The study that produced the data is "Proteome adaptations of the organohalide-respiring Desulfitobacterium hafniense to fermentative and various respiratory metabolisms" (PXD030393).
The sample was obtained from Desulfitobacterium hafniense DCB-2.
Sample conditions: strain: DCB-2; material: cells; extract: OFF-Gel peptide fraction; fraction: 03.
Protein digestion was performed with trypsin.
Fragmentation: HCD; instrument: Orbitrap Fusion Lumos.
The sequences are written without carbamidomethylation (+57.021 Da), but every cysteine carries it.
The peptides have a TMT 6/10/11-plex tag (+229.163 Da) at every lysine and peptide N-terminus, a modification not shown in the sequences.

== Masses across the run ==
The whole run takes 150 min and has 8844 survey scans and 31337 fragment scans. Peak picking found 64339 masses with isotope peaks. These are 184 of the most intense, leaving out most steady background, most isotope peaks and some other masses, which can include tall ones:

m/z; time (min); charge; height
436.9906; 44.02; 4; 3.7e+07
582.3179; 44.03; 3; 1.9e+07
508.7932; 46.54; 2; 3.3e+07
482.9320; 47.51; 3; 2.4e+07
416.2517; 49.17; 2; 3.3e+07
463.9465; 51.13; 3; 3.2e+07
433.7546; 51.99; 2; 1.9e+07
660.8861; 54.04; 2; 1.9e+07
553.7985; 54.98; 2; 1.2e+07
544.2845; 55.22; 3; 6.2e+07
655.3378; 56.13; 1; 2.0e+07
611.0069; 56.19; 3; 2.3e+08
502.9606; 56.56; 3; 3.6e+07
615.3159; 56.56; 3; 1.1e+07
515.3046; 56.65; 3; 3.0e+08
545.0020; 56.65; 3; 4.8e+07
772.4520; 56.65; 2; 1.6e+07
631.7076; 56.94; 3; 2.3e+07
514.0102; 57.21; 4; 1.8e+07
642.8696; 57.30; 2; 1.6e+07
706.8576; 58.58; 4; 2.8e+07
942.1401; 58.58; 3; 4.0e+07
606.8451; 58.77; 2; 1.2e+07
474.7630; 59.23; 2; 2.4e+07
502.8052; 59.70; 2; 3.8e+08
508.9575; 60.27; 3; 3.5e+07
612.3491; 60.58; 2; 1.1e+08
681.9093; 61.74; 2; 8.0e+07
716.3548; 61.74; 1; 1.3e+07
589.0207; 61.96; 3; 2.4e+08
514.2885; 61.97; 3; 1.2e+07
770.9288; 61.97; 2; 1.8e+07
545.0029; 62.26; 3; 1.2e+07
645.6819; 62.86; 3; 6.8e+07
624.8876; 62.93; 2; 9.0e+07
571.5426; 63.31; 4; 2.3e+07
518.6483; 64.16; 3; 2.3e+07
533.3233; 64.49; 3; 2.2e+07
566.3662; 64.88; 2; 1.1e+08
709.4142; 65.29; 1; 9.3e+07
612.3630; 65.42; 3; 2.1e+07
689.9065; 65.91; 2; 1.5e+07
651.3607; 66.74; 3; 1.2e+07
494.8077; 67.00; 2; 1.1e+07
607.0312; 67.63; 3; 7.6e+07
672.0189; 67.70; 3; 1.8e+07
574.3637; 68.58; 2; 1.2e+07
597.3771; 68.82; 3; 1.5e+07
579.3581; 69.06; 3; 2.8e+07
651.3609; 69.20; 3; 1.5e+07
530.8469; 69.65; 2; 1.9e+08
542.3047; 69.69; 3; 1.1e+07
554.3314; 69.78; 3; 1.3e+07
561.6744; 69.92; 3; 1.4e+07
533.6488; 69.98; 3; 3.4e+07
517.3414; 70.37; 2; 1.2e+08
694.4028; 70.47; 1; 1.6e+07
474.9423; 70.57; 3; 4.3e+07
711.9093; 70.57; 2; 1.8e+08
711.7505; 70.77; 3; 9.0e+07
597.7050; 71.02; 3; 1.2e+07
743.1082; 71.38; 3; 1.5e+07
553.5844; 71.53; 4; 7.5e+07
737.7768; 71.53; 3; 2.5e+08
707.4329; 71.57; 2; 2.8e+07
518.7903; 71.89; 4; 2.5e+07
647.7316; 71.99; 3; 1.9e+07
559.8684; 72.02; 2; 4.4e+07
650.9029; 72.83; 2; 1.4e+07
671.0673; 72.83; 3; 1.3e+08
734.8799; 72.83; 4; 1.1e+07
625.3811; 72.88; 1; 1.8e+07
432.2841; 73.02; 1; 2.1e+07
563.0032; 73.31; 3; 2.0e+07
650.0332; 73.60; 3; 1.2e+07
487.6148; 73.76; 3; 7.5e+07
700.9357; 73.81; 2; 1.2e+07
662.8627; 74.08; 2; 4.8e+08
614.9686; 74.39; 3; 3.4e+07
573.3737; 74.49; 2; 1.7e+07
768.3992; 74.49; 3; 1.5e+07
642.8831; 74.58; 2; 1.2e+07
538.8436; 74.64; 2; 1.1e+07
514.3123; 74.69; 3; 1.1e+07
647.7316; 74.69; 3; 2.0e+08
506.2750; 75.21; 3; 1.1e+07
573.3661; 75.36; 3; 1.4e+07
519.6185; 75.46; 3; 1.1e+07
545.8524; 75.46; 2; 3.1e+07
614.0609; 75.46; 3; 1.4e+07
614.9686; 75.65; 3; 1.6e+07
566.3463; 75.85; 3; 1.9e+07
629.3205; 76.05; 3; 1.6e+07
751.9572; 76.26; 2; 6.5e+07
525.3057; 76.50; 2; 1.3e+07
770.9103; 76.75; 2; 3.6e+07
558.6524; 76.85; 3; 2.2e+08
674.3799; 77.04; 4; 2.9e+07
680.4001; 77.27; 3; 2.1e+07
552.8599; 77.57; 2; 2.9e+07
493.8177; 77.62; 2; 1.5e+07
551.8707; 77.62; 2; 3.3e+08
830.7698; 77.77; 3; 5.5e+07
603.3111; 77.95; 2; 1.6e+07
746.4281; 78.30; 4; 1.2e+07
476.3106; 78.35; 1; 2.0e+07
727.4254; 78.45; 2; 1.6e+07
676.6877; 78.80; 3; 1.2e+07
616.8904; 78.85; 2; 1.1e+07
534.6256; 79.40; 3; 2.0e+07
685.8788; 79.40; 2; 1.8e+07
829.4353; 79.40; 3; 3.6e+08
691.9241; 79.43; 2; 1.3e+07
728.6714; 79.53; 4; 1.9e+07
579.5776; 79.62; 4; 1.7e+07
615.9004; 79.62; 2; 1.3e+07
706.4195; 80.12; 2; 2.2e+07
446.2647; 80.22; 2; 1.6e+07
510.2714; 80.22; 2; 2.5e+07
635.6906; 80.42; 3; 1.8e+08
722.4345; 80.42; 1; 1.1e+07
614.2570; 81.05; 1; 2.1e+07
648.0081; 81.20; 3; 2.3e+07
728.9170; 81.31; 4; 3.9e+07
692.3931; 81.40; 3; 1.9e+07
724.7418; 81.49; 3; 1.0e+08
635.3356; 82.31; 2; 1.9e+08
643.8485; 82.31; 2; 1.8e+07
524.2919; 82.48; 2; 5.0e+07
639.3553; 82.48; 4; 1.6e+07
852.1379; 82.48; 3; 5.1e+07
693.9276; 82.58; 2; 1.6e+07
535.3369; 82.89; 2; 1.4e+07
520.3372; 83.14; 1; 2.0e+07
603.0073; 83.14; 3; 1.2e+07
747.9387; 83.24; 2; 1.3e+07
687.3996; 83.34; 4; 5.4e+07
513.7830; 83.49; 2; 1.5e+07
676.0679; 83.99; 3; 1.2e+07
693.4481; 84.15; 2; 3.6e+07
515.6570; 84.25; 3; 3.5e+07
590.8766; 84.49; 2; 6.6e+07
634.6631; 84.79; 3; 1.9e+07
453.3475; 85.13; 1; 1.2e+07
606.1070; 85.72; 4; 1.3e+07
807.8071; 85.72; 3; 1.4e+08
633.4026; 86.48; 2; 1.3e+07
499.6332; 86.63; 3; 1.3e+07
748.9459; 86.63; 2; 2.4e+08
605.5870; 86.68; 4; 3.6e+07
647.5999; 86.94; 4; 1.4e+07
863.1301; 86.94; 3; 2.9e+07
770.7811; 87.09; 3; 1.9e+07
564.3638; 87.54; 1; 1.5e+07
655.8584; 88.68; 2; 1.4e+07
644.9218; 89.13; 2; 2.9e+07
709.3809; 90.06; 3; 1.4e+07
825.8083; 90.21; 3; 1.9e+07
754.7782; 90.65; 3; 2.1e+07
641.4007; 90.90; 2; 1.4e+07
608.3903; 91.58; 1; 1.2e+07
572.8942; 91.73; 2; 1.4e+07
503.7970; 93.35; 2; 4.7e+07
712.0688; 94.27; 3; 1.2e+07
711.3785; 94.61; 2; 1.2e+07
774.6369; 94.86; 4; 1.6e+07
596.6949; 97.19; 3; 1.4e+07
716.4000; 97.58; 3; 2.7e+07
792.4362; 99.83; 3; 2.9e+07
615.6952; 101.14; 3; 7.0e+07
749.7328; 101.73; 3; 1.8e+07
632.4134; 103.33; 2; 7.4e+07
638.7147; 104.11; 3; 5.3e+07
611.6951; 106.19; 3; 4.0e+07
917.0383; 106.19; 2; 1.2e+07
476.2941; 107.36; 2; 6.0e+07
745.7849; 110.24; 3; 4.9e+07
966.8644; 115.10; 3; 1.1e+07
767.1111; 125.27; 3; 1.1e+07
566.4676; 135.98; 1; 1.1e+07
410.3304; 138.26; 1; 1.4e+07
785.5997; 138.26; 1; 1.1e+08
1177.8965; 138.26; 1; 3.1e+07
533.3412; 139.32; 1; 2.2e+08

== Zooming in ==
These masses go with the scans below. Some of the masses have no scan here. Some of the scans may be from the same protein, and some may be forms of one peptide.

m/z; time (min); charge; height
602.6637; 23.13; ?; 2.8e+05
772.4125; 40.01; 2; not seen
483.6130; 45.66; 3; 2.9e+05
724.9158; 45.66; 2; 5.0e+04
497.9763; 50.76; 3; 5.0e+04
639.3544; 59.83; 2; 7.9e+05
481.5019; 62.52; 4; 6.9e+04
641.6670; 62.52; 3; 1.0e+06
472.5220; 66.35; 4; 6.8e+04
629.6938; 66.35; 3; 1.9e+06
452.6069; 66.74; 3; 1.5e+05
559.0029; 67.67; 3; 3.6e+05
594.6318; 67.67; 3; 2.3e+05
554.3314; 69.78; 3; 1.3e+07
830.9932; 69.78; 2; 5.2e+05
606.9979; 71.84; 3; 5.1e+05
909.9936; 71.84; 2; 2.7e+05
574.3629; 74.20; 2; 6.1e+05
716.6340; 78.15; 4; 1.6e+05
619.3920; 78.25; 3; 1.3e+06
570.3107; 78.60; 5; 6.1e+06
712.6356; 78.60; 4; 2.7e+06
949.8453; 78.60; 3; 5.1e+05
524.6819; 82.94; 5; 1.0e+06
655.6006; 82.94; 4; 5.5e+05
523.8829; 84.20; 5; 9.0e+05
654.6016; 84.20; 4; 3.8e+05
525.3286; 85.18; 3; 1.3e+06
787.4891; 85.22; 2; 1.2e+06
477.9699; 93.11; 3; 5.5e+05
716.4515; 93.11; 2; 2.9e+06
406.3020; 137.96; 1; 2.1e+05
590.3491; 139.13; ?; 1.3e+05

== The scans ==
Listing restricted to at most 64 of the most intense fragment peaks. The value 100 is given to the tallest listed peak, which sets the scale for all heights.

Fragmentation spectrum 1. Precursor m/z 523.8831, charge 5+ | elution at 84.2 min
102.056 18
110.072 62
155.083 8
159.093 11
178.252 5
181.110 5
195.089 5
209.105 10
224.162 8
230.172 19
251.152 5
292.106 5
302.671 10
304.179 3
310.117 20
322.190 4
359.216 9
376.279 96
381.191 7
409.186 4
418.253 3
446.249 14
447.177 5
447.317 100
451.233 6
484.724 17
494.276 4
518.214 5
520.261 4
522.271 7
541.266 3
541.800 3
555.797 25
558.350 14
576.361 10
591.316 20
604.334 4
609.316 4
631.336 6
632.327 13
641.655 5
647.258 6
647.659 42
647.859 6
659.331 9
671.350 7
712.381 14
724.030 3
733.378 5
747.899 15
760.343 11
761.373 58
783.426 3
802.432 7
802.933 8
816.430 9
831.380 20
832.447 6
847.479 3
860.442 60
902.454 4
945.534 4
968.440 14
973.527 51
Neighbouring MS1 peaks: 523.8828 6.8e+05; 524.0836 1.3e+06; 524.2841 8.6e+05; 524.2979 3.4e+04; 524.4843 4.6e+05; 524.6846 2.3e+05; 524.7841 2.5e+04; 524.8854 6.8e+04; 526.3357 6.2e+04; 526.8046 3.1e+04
Annotation: 376.279: y1; 447.317: y2; 224.162: y2++; 576.361: y3; 847.479: y6; 359.216: b1; 446.249: b2; 632.327: b3; 761.373: b4; 860.442: b5; 973.527: b6; 555.797: b7++; 591.316: b8++; 647.859: b9++; 712.381: b10++; 747.899: b11++; 816.430: b12++; 609.316: b14+++; 647.659: b15+++; 558.350: y3-H2O; 418.253: a2; 604.334: a3; 733.378: a4; 832.447: a5; 945.534: a6; 181.110: int. HA-CO; 195.089: int. HG; 209.105: int. HA; 251.152: int. IH; 310.117: int. HGD; 322.190: int. IHA; 409.186: int. HGDV; 447.177: int. HHGD; 451.233: int. HAIE; 102.056: immonium E; 110.072: immonium H; 159.093: immonium W; 230.172: intact tag
Possible peptides: {"ESWEVIHAIEAHHGDVEAK": "99%"}

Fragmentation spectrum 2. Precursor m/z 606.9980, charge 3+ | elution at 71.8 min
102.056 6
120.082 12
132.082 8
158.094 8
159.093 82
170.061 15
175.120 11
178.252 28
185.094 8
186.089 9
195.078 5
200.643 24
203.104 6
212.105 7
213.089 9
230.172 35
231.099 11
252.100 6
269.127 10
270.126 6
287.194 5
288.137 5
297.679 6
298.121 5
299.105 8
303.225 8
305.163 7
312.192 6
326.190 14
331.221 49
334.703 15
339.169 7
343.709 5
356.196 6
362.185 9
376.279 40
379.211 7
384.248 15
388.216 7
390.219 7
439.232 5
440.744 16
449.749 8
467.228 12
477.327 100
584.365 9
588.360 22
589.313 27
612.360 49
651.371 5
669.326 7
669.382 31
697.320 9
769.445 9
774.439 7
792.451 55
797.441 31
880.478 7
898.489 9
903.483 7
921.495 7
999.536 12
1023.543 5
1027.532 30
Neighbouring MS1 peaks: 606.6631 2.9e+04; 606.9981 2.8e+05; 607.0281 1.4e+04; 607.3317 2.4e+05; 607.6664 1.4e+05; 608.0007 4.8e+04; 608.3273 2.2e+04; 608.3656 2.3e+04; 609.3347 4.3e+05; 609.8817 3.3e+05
Annotation: 376.279: y1; 477.327: y2; 792.451: y4; 921.495: y5; 331.221: b1; 612.360: b4; 669.382: b5; 797.441: b6; 898.489: b7; 1027.532: b8; 588.360: y3-H2O; 774.439: y4-H2O; 388.216: y4-NH3++; 903.483: y5-H2O; 651.371: b5-H2O; 880.478: b7-H2O; 303.225: a1; 584.365: a4; 769.445: a6; 999.536: a8; 158.094: int. GQ-CO; 185.094: int. PS; 186.089: int. GQ; 203.104: int. TE-CO; 213.089: int. TE-H2O; 231.099: int. TE; 339.169: int. PPSG; 467.228: int. PPSGQ; 102.056: immonium E; 159.093: immonium W; 230.172: intact tag
Possible peptides: {"TPPSGQTEWETK": "99%"}

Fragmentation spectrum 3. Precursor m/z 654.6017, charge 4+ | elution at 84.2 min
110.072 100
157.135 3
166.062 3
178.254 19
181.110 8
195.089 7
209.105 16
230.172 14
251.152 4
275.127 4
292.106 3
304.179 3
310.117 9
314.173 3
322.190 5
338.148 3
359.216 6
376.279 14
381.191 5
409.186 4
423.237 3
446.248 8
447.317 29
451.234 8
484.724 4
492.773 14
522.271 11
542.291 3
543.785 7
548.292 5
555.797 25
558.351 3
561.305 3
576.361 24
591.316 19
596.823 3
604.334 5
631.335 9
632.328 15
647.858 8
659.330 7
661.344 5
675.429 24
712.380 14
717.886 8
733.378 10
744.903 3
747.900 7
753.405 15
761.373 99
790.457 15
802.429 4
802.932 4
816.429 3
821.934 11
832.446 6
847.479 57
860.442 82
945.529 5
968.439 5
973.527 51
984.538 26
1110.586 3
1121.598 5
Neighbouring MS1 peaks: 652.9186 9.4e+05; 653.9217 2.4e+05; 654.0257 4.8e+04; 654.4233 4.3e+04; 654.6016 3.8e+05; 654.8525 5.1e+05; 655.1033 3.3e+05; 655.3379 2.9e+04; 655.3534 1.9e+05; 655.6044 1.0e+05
Same neutral mass as scan 1, at another charge and at about the same time. Recurring here: that scan's b9++, b10++, b11++, b12++, y1, y2, y3 and y6.
Annotation: 376.279: y1; 447.317: y2; 576.361: y3; 675.429: y4; 790.457: y5; 847.479: y6; 984.538: y7; 492.773: y7++; 1121.598: y8; 561.305: y8++; 596.823: y9++; 661.344: y10++; 717.886: y11++; 753.405: y12++; 821.934: y13++; 548.292: y13+++; 359.216: b1; 446.248: b2; 632.328: b3; 761.373: b4; 860.442: b5; 973.527: b6; 1110.586: b7; 555.797: b7++; 591.316: b8++; 647.858: b9++; 712.380: b10++; 747.900: b11++; 816.429: b12++; 558.351: y3-H2O; 604.334: a3; 733.378: a4; 832.446: a5; 945.529: a6; 181.110: int. HA-CO; 195.089: int. HG; 209.105: int. HA; 251.152: int. IH; 275.127: int. HH; 310.117: int. HGD; 314.173: int. AIE; 322.190: int. IHA; 338.148: int. EAH; 409.186: int. HGDV; 451.234: int. HAIE; 110.072: immonium H; 230.172: intact tag
Possible peptides: {"ESWEVIHAIEAHHGDVEAK": "99%"}

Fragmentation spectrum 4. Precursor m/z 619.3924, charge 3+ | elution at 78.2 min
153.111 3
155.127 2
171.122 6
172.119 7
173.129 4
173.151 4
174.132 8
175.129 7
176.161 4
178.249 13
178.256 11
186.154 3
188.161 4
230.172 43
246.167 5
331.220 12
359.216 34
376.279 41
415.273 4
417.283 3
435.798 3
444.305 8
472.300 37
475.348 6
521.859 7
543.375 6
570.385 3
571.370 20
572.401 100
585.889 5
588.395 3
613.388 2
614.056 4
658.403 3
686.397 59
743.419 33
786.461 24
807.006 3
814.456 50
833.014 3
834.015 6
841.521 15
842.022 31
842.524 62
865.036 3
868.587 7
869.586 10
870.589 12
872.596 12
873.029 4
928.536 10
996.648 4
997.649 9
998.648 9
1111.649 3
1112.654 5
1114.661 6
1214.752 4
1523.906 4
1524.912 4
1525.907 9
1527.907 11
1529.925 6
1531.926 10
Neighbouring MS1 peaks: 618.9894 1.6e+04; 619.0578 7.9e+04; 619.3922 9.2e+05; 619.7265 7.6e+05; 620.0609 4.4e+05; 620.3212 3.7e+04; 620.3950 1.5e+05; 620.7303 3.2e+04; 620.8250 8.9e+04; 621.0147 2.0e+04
Annotation: 376.279: y1; 475.348: y2; 572.401: y3; 521.859: y5++; 585.889: y7++; 359.216: b1; 472.300: b2; 571.370: b3; 686.397: b4; 743.419: b5; 814.456: b6; 331.220: a1; 444.305: a2; 543.375: a3; 658.403: a4; 786.461: a6; 613.388: precursor-H2O+++; 230.172: intact tag
Possible peptides: {"ELVDGAP[Oxidation]KPVK": "45%", "ELVDGAPKP[Oxidation]VK": "25%"}
The site of the modification is ambiguous.

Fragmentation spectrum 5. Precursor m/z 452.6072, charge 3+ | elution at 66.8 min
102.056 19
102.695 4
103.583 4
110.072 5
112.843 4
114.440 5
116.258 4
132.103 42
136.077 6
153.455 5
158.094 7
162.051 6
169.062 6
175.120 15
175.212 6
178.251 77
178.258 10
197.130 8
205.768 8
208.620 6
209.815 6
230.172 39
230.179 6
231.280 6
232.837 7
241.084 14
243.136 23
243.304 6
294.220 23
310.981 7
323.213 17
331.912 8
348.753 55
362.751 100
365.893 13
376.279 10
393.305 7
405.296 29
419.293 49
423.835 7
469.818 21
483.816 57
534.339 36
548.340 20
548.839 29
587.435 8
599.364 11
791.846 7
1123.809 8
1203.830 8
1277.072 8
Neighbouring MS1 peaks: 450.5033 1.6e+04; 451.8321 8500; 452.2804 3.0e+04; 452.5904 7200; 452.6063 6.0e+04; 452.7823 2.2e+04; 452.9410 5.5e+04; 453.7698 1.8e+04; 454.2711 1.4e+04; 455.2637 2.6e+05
Annotation: 132.103: y1; 587.435: b1; 294.220: b1++; 362.751: b2++; 419.293: b3++; 483.816: b4++; 548.340: b5++; 243.136: y2-H2O; 102.056: immonium E; 110.072: immonium H; 230.172: intact tag
Possible peptides: {"KHLEEEL": "98%"}

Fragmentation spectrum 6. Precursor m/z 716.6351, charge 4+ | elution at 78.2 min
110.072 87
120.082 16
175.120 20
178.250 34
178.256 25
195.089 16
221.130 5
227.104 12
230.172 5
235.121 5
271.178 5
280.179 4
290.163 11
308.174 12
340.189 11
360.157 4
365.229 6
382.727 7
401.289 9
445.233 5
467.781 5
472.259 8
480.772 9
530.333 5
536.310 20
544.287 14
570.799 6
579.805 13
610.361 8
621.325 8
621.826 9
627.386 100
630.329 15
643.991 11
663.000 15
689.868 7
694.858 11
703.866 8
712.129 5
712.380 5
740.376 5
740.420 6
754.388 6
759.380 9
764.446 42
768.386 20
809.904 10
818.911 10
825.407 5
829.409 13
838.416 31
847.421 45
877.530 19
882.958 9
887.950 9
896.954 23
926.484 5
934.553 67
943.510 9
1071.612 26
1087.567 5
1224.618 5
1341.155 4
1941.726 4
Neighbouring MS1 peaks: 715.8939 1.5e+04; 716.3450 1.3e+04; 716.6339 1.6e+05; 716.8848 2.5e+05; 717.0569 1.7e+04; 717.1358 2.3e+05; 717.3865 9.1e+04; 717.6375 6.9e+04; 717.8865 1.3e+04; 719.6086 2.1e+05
Annotation: -
Possible peptides: unassigned

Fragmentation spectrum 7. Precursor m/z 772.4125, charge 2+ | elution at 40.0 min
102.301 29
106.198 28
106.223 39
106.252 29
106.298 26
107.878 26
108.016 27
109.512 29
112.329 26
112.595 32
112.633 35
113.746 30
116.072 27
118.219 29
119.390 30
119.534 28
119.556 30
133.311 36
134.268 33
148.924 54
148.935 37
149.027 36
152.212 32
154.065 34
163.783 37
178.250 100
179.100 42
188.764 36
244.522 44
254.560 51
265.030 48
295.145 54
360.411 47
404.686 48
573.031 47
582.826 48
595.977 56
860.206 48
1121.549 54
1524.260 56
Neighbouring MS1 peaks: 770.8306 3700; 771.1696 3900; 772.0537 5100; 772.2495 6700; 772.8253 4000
Annotation: -
Possible peptides: no confident match

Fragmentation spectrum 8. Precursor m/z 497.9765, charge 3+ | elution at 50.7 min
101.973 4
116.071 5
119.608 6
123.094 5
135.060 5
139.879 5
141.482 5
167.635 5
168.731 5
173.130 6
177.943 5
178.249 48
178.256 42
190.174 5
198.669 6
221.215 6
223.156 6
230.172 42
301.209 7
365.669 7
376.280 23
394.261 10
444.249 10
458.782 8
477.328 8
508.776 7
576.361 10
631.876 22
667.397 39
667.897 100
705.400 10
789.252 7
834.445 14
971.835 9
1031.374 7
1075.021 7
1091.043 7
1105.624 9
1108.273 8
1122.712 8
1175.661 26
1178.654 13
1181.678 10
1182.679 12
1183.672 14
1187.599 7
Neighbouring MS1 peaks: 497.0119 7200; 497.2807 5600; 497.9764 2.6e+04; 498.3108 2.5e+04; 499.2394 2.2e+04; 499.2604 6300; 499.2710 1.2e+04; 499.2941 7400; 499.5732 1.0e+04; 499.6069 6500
Annotation: 376.280: y1; 576.361: y3; 705.400: y4; 834.445: y5; 301.209: b1; 394.261: b3++; 458.782: b4++; 230.172: intact tag
Possible peptides: {"AKEEAEK": "90%"}

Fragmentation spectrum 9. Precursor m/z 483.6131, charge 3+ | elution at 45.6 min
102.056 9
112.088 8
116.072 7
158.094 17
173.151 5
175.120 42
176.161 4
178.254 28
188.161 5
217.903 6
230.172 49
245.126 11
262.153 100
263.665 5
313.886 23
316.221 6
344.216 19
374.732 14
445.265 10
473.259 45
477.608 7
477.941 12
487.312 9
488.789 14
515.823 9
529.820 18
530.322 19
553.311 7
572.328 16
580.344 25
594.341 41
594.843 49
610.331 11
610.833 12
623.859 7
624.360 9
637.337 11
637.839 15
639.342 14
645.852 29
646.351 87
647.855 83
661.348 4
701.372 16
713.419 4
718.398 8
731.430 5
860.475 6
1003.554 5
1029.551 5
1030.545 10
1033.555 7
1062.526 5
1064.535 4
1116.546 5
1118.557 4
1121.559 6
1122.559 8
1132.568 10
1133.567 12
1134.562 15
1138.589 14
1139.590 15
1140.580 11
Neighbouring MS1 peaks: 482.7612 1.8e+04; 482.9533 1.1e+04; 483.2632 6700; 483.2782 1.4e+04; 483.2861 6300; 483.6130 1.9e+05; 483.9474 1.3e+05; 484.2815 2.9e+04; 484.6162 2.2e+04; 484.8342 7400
Annotation: 175.120: y1; 262.153: y2; 374.732: y4++; 488.789: y6++; 553.311: y7++; 344.216: b1; 473.259: b2; 572.328: b3; 701.372: b4; 529.820: b5++; 594.341: b6++; 158.094: y1-NH3; 245.126: y2-NH3; 731.430: y4-NH3; 860.475: y5-NH3; 316.221: a1; 445.265: a2; 477.608: precursor-H2O+++; 477.941: precursor-NH3+++; 102.056: immonium E; 112.088: immonium R-NH3; 230.172: intact tag; 530.322: b5++ isotope; 594.843: b6++ isotope
Possible peptides: {"NEVEKESR": "99%"}

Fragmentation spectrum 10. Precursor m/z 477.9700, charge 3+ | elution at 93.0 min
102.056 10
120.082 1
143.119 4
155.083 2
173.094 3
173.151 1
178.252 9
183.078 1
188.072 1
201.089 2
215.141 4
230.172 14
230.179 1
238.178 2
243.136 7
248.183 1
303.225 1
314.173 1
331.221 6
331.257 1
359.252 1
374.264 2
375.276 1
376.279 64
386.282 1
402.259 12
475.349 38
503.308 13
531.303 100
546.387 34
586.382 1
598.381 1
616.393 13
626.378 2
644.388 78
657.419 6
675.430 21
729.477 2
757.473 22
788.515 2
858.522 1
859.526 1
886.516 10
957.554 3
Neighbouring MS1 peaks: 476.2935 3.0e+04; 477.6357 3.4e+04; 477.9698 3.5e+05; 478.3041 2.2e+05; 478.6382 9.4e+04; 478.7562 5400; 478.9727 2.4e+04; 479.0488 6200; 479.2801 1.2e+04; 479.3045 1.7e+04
Annotation: 376.279: y1; 475.349: y2; 238.178: y2++; 546.387: y3; 675.430: y4; 788.515: y5; 331.221: b1; 402.259: b2; 531.303: b3; 644.388: b4; 757.473: b5; 886.516: b6; 957.554: b7; 359.252: y1-NH3; 657.419: y4-H2O; 626.378: b4-H2O; 303.225: a1; 374.264: a2; 503.308: a3; 616.393: a4; 729.477: a5; 858.522: a6; 173.094: int. AE-CO; 183.078: int. AE-H2O; 201.089: int. AE; 215.141: int. EI-CO; 243.136: int. EI; 314.173: int. AEI; 102.056: immonium E; 230.172: intact tag
Possible peptides: {"TAEILEAVK": "99%"}

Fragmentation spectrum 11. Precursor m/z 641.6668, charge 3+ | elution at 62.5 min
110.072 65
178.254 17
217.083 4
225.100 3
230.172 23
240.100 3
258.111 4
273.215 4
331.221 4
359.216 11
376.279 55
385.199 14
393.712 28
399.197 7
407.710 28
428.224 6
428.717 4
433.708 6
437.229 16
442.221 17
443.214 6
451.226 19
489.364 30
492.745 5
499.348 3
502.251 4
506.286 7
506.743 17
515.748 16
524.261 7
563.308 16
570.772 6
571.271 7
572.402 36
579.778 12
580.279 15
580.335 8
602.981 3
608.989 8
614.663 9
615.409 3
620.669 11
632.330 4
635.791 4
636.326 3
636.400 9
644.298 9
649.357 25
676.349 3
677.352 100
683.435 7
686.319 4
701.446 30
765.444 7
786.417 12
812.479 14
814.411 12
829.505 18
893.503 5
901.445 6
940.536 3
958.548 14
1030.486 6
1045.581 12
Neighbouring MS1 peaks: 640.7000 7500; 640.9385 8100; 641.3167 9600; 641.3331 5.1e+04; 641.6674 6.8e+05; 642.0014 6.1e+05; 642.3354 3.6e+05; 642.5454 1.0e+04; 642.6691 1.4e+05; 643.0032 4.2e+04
Annotation: 376.279: y1; 489.364: y2; 636.400: y3; 765.444: y4; 893.503: y5; 359.216: b1; 506.286: b2; 563.308: b3; 677.352: b4; 814.411: b5; 407.710: b5++; 901.445: b6; 451.226: b6++; 1030.486: b7; 515.748: b7++; 579.778: b8++; 644.298: b9++; 572.402: y3-CH4SO; 701.446: y4-CH4SO; 829.505: y5-CH4SO; 958.548: y6-CH4SO; 1045.581: y7-CH4SO; 399.197: b5-NH3++; 442.221: b6-H2O++; 506.743: b7-H2O++; 570.772: b8-H2O++; 635.791: b9-NH3++; 331.221: a1; 649.357: a4; 786.417: a5; 217.083: int. SE; 225.100: int. HS; 240.100: int. EQ-H2O; 258.111: int. EQ; 110.072: immonium H; 230.172: intact tag; 571.271: b8-H2O++ isotope; 580.279: b8++ isotope
Possible peptides: {"EFGNHSEQEM[Oxidation]IK": "99%"}

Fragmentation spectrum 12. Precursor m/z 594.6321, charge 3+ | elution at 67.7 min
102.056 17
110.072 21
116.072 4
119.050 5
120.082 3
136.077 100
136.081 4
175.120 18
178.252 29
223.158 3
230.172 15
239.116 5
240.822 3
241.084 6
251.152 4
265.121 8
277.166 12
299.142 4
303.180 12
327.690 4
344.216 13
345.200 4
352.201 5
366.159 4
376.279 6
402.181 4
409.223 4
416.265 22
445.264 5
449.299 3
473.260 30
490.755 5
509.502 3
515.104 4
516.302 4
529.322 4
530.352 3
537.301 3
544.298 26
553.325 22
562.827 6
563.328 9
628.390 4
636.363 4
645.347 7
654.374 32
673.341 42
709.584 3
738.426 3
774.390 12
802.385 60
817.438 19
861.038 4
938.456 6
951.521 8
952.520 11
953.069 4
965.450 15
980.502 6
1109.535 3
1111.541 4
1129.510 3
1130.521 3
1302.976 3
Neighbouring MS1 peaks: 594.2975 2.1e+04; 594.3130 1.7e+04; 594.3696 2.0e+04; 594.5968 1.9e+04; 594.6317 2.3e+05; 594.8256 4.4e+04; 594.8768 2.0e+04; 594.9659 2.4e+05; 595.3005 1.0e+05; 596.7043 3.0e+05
Annotation: 175.120: y1; 303.180: y2; 416.265: y3; 553.325: y4; 277.166: y4++; 654.374: y5; 327.690: y5++; 817.438: y6; 409.223: y6++; 980.502: y7; 490.755: y7++; 344.216: b1; 473.260: b2; 544.298: b3; 673.341: b4; 802.385: b5; 965.450: b6; 636.363: y5-H2O; 445.264: a2; 516.302: a3; 645.347: a4; 774.390: a5; 223.158: int. HL-CO; 239.116: int. TH; 251.152: int. HL; 265.121: int. YT; 352.201: int. THL; 402.181: int. YTH; 102.056: immonium E; 110.072: immonium H; 136.077: immonium Y; 230.172: intact tag
Possible peptides: {"NQ[Deamidated]AEEYYTHLQR": "70%", "N[Deamidated]QAEEYYTHLQR": "30%"}
The site of the modification is ambiguous.

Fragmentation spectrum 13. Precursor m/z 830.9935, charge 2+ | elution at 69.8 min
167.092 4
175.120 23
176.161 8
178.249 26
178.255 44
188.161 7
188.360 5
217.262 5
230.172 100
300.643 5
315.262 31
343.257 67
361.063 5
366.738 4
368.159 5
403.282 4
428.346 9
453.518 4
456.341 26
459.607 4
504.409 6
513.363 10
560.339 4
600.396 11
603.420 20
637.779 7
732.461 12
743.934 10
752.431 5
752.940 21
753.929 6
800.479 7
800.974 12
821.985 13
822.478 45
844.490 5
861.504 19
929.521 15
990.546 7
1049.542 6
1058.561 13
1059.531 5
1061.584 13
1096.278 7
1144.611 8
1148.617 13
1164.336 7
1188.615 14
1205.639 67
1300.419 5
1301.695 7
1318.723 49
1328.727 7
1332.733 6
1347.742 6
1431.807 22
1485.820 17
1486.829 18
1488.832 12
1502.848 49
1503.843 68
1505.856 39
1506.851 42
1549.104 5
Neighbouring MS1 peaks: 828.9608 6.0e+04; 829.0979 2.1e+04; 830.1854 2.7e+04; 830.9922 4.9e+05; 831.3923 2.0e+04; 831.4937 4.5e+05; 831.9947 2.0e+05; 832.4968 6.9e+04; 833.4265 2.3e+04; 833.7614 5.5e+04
Annotation: 175.120: y1; 603.420: y3; 732.461: y4; 861.504: y5; 990.546: y6; 1061.584: y7; 1148.617: y8; 1205.639: y9; 1318.723: y10; 343.257: b1; 456.341: b2; 513.363: b3; 600.396: b4; 800.479: b6; 929.521: b7; 1058.561: b8; 743.934: b10++; 1188.615: y9-NH3; 1301.695: y10-NH3; 315.262: a1; 428.346: a2; 821.985: precursor-H2O++; 822.478: precursor-NH3++; 230.172: intact tag
Possible peptides: {"LIGSAEEEAKR": "99%"}

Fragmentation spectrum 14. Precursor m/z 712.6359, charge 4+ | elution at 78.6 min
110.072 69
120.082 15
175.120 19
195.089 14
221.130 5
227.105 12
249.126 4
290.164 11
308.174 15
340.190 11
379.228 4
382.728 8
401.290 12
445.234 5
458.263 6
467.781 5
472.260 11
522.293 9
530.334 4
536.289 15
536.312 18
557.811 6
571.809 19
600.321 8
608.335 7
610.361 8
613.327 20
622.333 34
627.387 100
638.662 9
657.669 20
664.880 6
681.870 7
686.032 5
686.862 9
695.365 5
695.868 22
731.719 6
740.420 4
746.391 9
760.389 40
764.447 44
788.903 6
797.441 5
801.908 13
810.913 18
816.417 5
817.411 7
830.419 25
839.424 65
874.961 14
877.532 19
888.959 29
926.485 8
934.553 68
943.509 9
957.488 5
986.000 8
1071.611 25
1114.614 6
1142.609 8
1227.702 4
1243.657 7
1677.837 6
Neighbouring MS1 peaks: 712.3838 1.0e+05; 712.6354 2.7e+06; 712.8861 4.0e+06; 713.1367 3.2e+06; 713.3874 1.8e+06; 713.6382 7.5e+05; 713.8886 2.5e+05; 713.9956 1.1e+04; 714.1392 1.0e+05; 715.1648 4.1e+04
Annotation: 175.120: y1; 401.290: y3; 530.334: y4; 627.387: y5; 764.447: y6; 382.728: y6++; 877.532: y7; 934.553: y8; 467.781: y8++; 1071.611: y9; 536.312: y9++; 1227.702: y11; 664.880: y12++; 379.228: b4++; 943.509: b6; 472.260: b6++; 536.289: b7++; 1142.609: b8; 571.809: b8++; 1243.657: b9; 622.333: b9++; 695.868: b10++; 760.389: b11++; 810.913: b12++; 1677.837: b13; 839.424: b13++; 888.959: b14++; 957.488: b15++; 638.662: b15+++; 986.000: b16++; 657.669: b16+++; 695.365: b17+++; 816.417: b20+++; 610.361: y5-NH3; 740.420: b4-NH3; 797.441: b5-NH3; 926.485: b6-NH3; 613.327: b9-H2O++; 686.862: b10-H2O++; 801.908: b12-H2O++; 830.419: b13-H2O++; 1114.614: a8; 195.089: int. HG; 221.130: int. TF-CO; 227.105: int. PE; 249.126: int. TF; 308.174: int. HGL; 340.190: int. PEI; 445.234: int. HGLH; 110.072: immonium H; 120.082: immonium F
Possible peptides: {"IREEGEQATFETGVHGLHPEIIR": "99%"}

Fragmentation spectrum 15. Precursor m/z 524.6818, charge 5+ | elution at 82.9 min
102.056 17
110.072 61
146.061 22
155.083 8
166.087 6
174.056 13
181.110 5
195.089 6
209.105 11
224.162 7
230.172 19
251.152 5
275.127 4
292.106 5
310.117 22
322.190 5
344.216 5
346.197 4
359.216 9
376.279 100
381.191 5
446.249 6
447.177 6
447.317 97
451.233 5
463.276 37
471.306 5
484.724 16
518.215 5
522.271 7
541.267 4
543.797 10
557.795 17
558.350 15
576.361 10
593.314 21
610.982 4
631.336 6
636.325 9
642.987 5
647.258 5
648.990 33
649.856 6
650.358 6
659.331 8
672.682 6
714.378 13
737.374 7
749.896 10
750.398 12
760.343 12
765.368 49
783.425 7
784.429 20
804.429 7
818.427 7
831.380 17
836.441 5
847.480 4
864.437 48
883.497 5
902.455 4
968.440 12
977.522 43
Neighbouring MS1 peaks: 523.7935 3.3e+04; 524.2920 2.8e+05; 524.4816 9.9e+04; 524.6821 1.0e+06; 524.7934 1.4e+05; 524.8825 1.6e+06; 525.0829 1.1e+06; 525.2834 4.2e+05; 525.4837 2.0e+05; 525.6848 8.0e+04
Against scan 1, the neutral mass is about 3.99 Da heavier. Recurring here: scan 1's b1, b2, y1, y2, y2++, y3 and y6. Moved by the same mass, divided by the ion's charge: scan 1's b3 to 636.325, b4 to 765.368, b5 to 864.437, b6 to 977.522, b7++ to 557.795.
Annotation: 376.279: y1; 447.317: y2; 224.162: y2++; 576.361: y3; 847.480: y6; 359.216: b1; 446.249: b2; 636.325: b3; 765.368: b4; 864.437: b5; 977.522: b6; 557.795: b7++; 593.314: b8++; 649.856: b9++; 714.378: b10++; 749.896: b11++; 818.427: b12++; 648.990: b15+++; 558.350: y3-H2O; 737.374: a4; 836.441: a5; 181.110: int. HA-CO; 195.089: int. HG; 209.105: int. HA; 251.152: int. IH; 275.127: int. HH; 310.117: int. HGD; 322.190: int. IHA; 447.177: int. HHGD; 451.233: int. HAIE; 102.056: immonium E; 110.072: immonium H; 230.172: intact tag; 650.358: b9++ isotope; 750.398: b11++ isotope
Possible peptides: {"ESW[Trp->Kynurenin]EVIHAIEAHHGDVEAK": "90%"}

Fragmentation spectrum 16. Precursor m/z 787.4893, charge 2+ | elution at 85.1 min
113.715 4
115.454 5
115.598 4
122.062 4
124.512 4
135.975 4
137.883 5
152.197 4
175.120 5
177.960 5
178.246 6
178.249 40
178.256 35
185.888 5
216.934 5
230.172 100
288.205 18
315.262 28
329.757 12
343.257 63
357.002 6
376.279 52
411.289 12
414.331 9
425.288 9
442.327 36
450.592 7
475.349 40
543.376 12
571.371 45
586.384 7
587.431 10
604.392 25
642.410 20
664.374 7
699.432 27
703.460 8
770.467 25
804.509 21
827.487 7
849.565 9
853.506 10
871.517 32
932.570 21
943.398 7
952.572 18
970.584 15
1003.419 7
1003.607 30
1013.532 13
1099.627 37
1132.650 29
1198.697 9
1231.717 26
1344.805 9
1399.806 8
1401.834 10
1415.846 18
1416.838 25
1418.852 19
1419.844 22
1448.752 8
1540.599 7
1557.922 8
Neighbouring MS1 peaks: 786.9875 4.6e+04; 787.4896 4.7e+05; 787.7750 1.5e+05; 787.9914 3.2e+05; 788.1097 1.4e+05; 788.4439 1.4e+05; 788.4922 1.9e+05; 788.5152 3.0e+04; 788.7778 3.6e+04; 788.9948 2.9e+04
Annotation: 376.279: y1; 475.349: y2; 604.392: y3; 703.460: y4; 804.509: y5; 932.570: y7; 1003.607: y8; 1132.650: y9; 1231.717: y10; 343.257: b1; 442.327: b2; 571.371: b3; 642.410: b4; 699.432: b5; 770.467: b6; 871.517: b7; 970.584: b8; 1099.627: b9; 1198.697: b10; 586.384: y3-H2O; 853.506: b7-H2O; 952.572: b8-H2O; 315.262: a1; 414.331: a2; 543.376: a3; 230.172: intact tag
Possible peptides: {"LVEAGATVEVK": "99%"}

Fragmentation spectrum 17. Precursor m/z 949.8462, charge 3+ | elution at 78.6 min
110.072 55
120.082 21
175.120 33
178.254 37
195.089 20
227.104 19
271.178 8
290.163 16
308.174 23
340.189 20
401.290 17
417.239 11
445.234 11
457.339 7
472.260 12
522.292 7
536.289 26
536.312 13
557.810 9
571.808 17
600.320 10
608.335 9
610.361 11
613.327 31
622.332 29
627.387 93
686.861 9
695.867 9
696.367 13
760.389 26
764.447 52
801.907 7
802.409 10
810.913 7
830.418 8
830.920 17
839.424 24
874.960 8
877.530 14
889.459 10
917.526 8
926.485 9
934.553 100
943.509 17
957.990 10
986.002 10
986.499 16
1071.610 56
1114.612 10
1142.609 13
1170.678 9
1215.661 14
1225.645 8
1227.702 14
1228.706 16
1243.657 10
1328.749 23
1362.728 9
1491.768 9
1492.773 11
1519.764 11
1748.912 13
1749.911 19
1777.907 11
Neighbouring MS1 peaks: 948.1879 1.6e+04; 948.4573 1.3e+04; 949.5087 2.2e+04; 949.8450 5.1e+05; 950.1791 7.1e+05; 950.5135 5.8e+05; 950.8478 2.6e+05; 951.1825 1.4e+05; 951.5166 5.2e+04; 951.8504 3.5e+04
Same neutral mass as scan 14, in a different charge state and at about the same time. The peaks in common include that scan's y3, y5, y6, y7, y8, y9, y9++ and y11.
Annotation: 175.120: y1; 401.290: y3; 627.387: y5; 764.447: y6; 877.530: y7; 934.553: y8; 1071.610: y9; 536.312: y9++; 1170.678: y10; 1227.702: y11; 1328.749: y12; 943.509: b6; 472.260: b6++; 536.289: b7++; 1142.609: b8; 571.808: b8++; 1243.657: b9; 622.332: b9++; 695.867: b10++; 1519.764: b11; 760.389: b11++; 810.913: b12++; 839.424: b13++; 986.002: b16++; 271.178: y2-NH3; 610.361: y5-NH3; 917.526: y8-NH3; 926.485: b6-NH3; 1225.645: b9-H2O; 613.327: b9-H2O++; 686.861: b10-H2O++; 801.907: b12-H2O++; 830.418: b13-H2O++; 1114.612: a8; 1215.661: a9; 1491.768: a11; 195.089: int. HG; 227.104: int. PE; 308.174: int. HGL; 340.189: int. PEI; 445.234: int. HGLH; 110.072: immonium H; 120.082: immonium F; 696.367: b10++ isotope; 802.409: b12-H2O++ isotope; 986.499: b16++ isotope; 1228.706: y11 isotope; 1492.773: a11 isotope
Possible peptides: {"IREEGEQATFETGVHGLHPEIIR": "99%"}

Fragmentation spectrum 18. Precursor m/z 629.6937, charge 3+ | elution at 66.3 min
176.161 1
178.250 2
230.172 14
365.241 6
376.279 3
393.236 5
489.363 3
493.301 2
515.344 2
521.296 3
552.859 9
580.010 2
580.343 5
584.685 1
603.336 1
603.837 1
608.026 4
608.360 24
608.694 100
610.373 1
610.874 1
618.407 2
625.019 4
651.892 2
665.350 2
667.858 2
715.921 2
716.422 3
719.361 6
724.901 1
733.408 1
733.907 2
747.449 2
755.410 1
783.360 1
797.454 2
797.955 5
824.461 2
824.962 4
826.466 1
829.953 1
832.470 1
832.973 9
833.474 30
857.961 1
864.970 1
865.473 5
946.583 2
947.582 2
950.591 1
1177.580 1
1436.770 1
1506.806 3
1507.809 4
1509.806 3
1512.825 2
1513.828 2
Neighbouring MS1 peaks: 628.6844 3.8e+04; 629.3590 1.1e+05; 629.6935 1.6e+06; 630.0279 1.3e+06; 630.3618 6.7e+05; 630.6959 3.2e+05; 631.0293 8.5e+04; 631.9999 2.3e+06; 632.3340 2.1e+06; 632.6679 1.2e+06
Annotation: 376.279: y1; 489.363: y2; 618.407: y3; 747.449: y4; 552.859: y5++; 610.373: y6++; 393.236: b1; 521.296: b2; 783.360: b4; 719.361: b4-CH4SO; 365.241: a1; 493.301: a2; 608.360: precursor-CH4SO+++; 230.172: intact tag; 610.874: y6++ isotope
Possible peptides: {"YQM[Oxidation]DKEELK": "90%"}

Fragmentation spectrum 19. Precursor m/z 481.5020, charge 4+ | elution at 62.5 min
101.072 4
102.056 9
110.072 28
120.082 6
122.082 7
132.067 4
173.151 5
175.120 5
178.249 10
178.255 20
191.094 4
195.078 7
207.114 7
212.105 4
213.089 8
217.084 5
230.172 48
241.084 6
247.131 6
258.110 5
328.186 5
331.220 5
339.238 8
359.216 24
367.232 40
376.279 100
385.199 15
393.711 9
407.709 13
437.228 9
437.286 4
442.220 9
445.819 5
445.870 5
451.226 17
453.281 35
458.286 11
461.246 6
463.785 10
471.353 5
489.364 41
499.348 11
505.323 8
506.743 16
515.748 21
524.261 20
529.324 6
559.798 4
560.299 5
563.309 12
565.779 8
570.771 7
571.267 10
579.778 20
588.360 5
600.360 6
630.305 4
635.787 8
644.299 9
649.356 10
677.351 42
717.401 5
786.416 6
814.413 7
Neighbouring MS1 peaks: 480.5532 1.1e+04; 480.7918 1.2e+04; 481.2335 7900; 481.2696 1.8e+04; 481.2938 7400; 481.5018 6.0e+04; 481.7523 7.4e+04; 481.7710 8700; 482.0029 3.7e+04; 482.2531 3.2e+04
Same neutral mass as scan 11, at another charge and at about the same time. Shared peaks include scan 11's b5, b5++, b6++, b7++, b8++, b9++, y1 and y2.
Annotation: 376.279: y1; 489.364: y2; 359.216: b1; 563.309: b3; 677.351: b4; 814.413: b5; 407.709: b5++; 451.226: b6++; 515.748: b7++; 579.778: b8++; 644.299: b9++; 471.353: y2-H2O; 442.220: b6-H2O++; 506.743: b7-H2O++; 570.771: b8-H2O++; 571.267: b8-NH3++; 635.787: b9-NH3++; 331.220: a1; 649.356: a4; 786.416: a5; 217.084: int. SE; 258.110: int. EQ; 101.072: immonium Q; 102.056: immonium E; 110.072: immonium H; 120.082: immonium F; 230.172: intact tag
Possible peptides: {"EFGNHSEQEM[Oxidation]IK": "99%"}

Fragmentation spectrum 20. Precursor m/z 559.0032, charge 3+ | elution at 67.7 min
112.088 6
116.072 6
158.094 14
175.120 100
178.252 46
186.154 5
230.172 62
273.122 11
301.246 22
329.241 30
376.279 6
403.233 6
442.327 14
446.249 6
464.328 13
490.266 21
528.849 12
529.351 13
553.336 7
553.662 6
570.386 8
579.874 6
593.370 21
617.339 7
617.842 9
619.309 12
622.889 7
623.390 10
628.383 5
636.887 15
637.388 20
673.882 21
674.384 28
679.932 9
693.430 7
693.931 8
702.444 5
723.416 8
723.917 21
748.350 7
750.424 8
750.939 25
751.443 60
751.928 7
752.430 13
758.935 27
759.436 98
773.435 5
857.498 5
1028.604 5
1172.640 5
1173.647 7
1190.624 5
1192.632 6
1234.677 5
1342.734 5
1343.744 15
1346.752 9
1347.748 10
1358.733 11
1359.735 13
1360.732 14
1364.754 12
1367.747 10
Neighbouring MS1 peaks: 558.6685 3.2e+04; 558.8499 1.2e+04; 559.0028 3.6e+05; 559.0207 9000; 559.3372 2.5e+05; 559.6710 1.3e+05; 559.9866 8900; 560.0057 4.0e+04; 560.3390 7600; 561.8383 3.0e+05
Annotation: 175.120: y1; 403.233: y3; 490.266: y4; 619.309: y5; 748.350: y6; 617.339: y8++; 1346.752: y9; 673.882: y9++; 329.241: b1; 442.327: b2; 570.386: b3; 464.328: b4++; 528.849: b5++; 593.370: b6++; 636.887: b7++; 693.430: b8++; 750.939: b9++; 158.094: y1-NH3; 273.122: y2-NH3; 301.246: a1; 112.088: immonium R-NH3; 230.172: intact tag; 529.351: b5++ isotope; 617.842: y8++ isotope; 637.388: b7++ isotope; 674.384: y9++ isotope; 693.931: b8++ isotope; 1347.748: y9 isotope
Possible peptides: {"VIQKEESLDR": "99%"}

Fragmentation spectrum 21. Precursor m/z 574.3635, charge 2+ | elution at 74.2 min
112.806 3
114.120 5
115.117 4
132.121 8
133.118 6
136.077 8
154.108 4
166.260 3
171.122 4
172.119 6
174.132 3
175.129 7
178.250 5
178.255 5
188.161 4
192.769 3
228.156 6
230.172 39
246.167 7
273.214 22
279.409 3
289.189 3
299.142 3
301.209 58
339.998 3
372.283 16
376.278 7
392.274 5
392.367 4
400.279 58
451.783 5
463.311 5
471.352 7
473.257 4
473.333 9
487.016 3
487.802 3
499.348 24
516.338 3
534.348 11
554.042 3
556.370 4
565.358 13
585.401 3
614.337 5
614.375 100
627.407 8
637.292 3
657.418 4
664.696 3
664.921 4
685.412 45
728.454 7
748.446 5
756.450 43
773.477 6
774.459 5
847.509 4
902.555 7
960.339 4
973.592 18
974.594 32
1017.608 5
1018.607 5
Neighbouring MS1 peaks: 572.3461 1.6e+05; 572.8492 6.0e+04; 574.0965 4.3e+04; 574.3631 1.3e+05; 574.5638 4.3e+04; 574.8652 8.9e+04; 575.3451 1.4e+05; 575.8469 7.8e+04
Annotation: 376.278: y1; 463.311: y2; 534.348: y3; 748.446: y5; 400.279: b2; 499.348: b3; 614.375: b4; 685.412: b5; 516.338: y3-H2O; 372.283: a2; 471.352: a3; 657.418: a5; 565.358: precursor-H2O++; 230.172: intact tag
Possible peptides: {"LGVDASK": "85%"}

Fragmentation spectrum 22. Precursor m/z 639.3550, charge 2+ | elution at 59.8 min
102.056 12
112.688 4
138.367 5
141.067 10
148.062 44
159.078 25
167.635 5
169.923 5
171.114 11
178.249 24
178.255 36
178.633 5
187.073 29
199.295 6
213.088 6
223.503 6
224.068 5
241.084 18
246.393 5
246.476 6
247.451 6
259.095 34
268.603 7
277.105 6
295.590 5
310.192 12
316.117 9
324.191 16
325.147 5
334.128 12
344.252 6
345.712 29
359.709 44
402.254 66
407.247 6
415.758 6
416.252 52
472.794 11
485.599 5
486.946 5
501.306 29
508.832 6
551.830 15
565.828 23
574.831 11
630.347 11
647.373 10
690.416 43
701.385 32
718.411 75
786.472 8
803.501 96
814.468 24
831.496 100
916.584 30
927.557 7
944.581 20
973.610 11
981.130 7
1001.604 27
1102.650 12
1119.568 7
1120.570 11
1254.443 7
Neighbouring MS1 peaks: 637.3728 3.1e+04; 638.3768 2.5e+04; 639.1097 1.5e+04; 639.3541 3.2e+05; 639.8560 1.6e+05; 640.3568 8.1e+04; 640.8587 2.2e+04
Annotation: 148.062: y1; 277.105: y2; 334.128: y3; 647.373: b4; 718.411: b5; 359.709: b5++; 831.496: b6; 416.252: b6++; 944.581: b7; 472.794: b7++; 1001.604: b8; 501.306: b8++; 565.828: b9++; 259.095: y2-H2O; 316.117: y3-H2O; 701.385: b5-NH3; 814.468: b6-NH3; 407.247: b6-H2O++; 927.557: b7-NH3; 690.416: a5; 803.501: a6; 916.584: a7; 973.610: a8; 630.347: precursor-H2O++; 141.067: int. SA-H2O; 159.078: int. SA; 171.114: int. IG; 187.073: int. GE; 102.056: immonium E
Possible peptides: {"RSSSAIIGEE": "99%"}

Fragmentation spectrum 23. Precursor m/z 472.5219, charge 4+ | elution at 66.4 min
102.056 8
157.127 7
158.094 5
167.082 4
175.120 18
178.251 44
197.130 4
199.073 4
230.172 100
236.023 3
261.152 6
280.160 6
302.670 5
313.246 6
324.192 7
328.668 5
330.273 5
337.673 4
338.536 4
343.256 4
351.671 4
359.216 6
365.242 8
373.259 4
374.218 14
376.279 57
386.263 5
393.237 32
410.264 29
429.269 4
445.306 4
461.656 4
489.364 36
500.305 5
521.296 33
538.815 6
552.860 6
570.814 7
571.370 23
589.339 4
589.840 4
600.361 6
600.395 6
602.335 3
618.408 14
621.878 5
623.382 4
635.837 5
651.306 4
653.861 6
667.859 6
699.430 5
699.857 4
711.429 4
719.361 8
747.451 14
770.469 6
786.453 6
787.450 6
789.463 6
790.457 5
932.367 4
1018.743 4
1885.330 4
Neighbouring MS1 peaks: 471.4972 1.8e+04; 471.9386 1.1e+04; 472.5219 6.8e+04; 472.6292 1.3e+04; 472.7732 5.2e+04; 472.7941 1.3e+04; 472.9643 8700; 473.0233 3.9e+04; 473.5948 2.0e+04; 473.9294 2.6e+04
Same neutral mass as scan 18, in a different charge state and at about the same time. Recurring here: scan 18's b1, b2, y1, y2, y3, y4 and y5++.
Annotation: 376.279: y1; 489.364: y2; 618.408: y3; 747.451: y4; 552.860: y5++; 393.237: b1; 521.296: b2; 570.814: b5++; 699.857: b7++; 600.395: y3-H2O; 651.306: b3-NH3; 719.361: b4-CH4SO; 365.242: a1; 102.056: immonium E; 230.172: intact tag
Possible peptides: {"YQM[Oxidation]DKEELK": "99%"}

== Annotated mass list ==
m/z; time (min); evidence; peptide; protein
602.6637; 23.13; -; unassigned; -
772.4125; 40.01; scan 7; unassigned; -
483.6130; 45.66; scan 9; NEVEKESR; rny
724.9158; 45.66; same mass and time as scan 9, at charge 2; NEVEKESR; rny
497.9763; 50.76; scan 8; AKEEAEK; rny
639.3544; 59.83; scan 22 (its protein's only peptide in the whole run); RSSSAIIGEE; DUF370 domain-containing protein (B8FXW9) (rests on one peptide)
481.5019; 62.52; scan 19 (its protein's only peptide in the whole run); EFGNHSEQEM[Oxidation]IK; histidine kinase (B8FX95) (rests on one peptide)
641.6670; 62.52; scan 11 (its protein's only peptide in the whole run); EFGNHSEQEM[Oxidation]IK; histidine kinase (B8FX95) (rests on one peptide)
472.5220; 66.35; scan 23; YQM[Oxidation]DKEELK; Selenocysteine-specific elongation factor (B8FUK1)
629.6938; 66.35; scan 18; YQM[Oxidation]DKEELK; Selenocysteine-specific elongation factor (B8FUK1)
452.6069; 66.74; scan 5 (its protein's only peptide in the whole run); KHLEEEL; Plasmid stabilization system (B8FPN2) (rests on one peptide)
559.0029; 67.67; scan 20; VIQKEESLDR; rny
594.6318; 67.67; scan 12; NQ[Deamidated]AEEYYTHLQR (site uncertain); grpE
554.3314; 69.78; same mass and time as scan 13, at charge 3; LIGSAEEEAKR; rny
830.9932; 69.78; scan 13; LIGSAEEEAKR; rny
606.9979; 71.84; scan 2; TPPSGQTEWETK; grpE
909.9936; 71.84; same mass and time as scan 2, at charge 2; TPPSGQTEWETK; grpE
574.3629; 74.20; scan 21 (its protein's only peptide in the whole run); LGVDASK; Molybdopterin oxidoreductase (B8FR81) (rests on one peptide)
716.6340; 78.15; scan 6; unassigned; -
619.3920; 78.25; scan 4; ELVDGAP[Oxidation]KPVK (only a guess); rplL, if the peptide is right
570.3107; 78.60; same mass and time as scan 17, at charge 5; IREEGEQATFETGVHGLHPEIIR; rny
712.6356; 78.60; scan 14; IREEGEQATFETGVHGLHPEIIR; rny
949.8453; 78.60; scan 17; IREEGEQATFETGVHGLHPEIIR; rny
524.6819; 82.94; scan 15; ESW[Trp->Kynurenin]EVIHAIEAHHGDVEAK; rny
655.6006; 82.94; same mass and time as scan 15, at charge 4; ESW[Trp->Kynurenin]EVIHAIEAHHGDVEAK; rny
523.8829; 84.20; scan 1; ESWEVIHAIEAHHGDVEAK; rny
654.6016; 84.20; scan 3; ESWEVIHAIEAHHGDVEAK; rny
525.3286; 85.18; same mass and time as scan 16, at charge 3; LVEAGATVEVK; rplL
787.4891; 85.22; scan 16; LVEAGATVEVK; rplL
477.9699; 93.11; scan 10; TAEILEAVK; rplL
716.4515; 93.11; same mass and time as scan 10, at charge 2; TAEILEAVK; rplL
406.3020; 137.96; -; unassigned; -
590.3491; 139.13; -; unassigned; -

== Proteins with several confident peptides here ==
- Scans 1, 3, 8, 9, 13, 14, 15, 17 and 20: 6 peptides of Ribonuclease Y (rny, Q24W62). These scans cover residues 43-53, 82-89, 102-111, 186-192, 303-325 and 399-417 of its 524 residues.
- Scans 2 and 12: 2 peptides of Protein GrpE (grpE, B8FUN5). These scans cover residues 8-19 and 73-84 of its 213 residues.
- Scans 10 and 16: 2 peptides of Large ribosomal subunit protein bL12 (rplL, B8G1V3). These scans cover residues 4-12 and 114-124 of its 124 residues. Scan 4 may belong here too.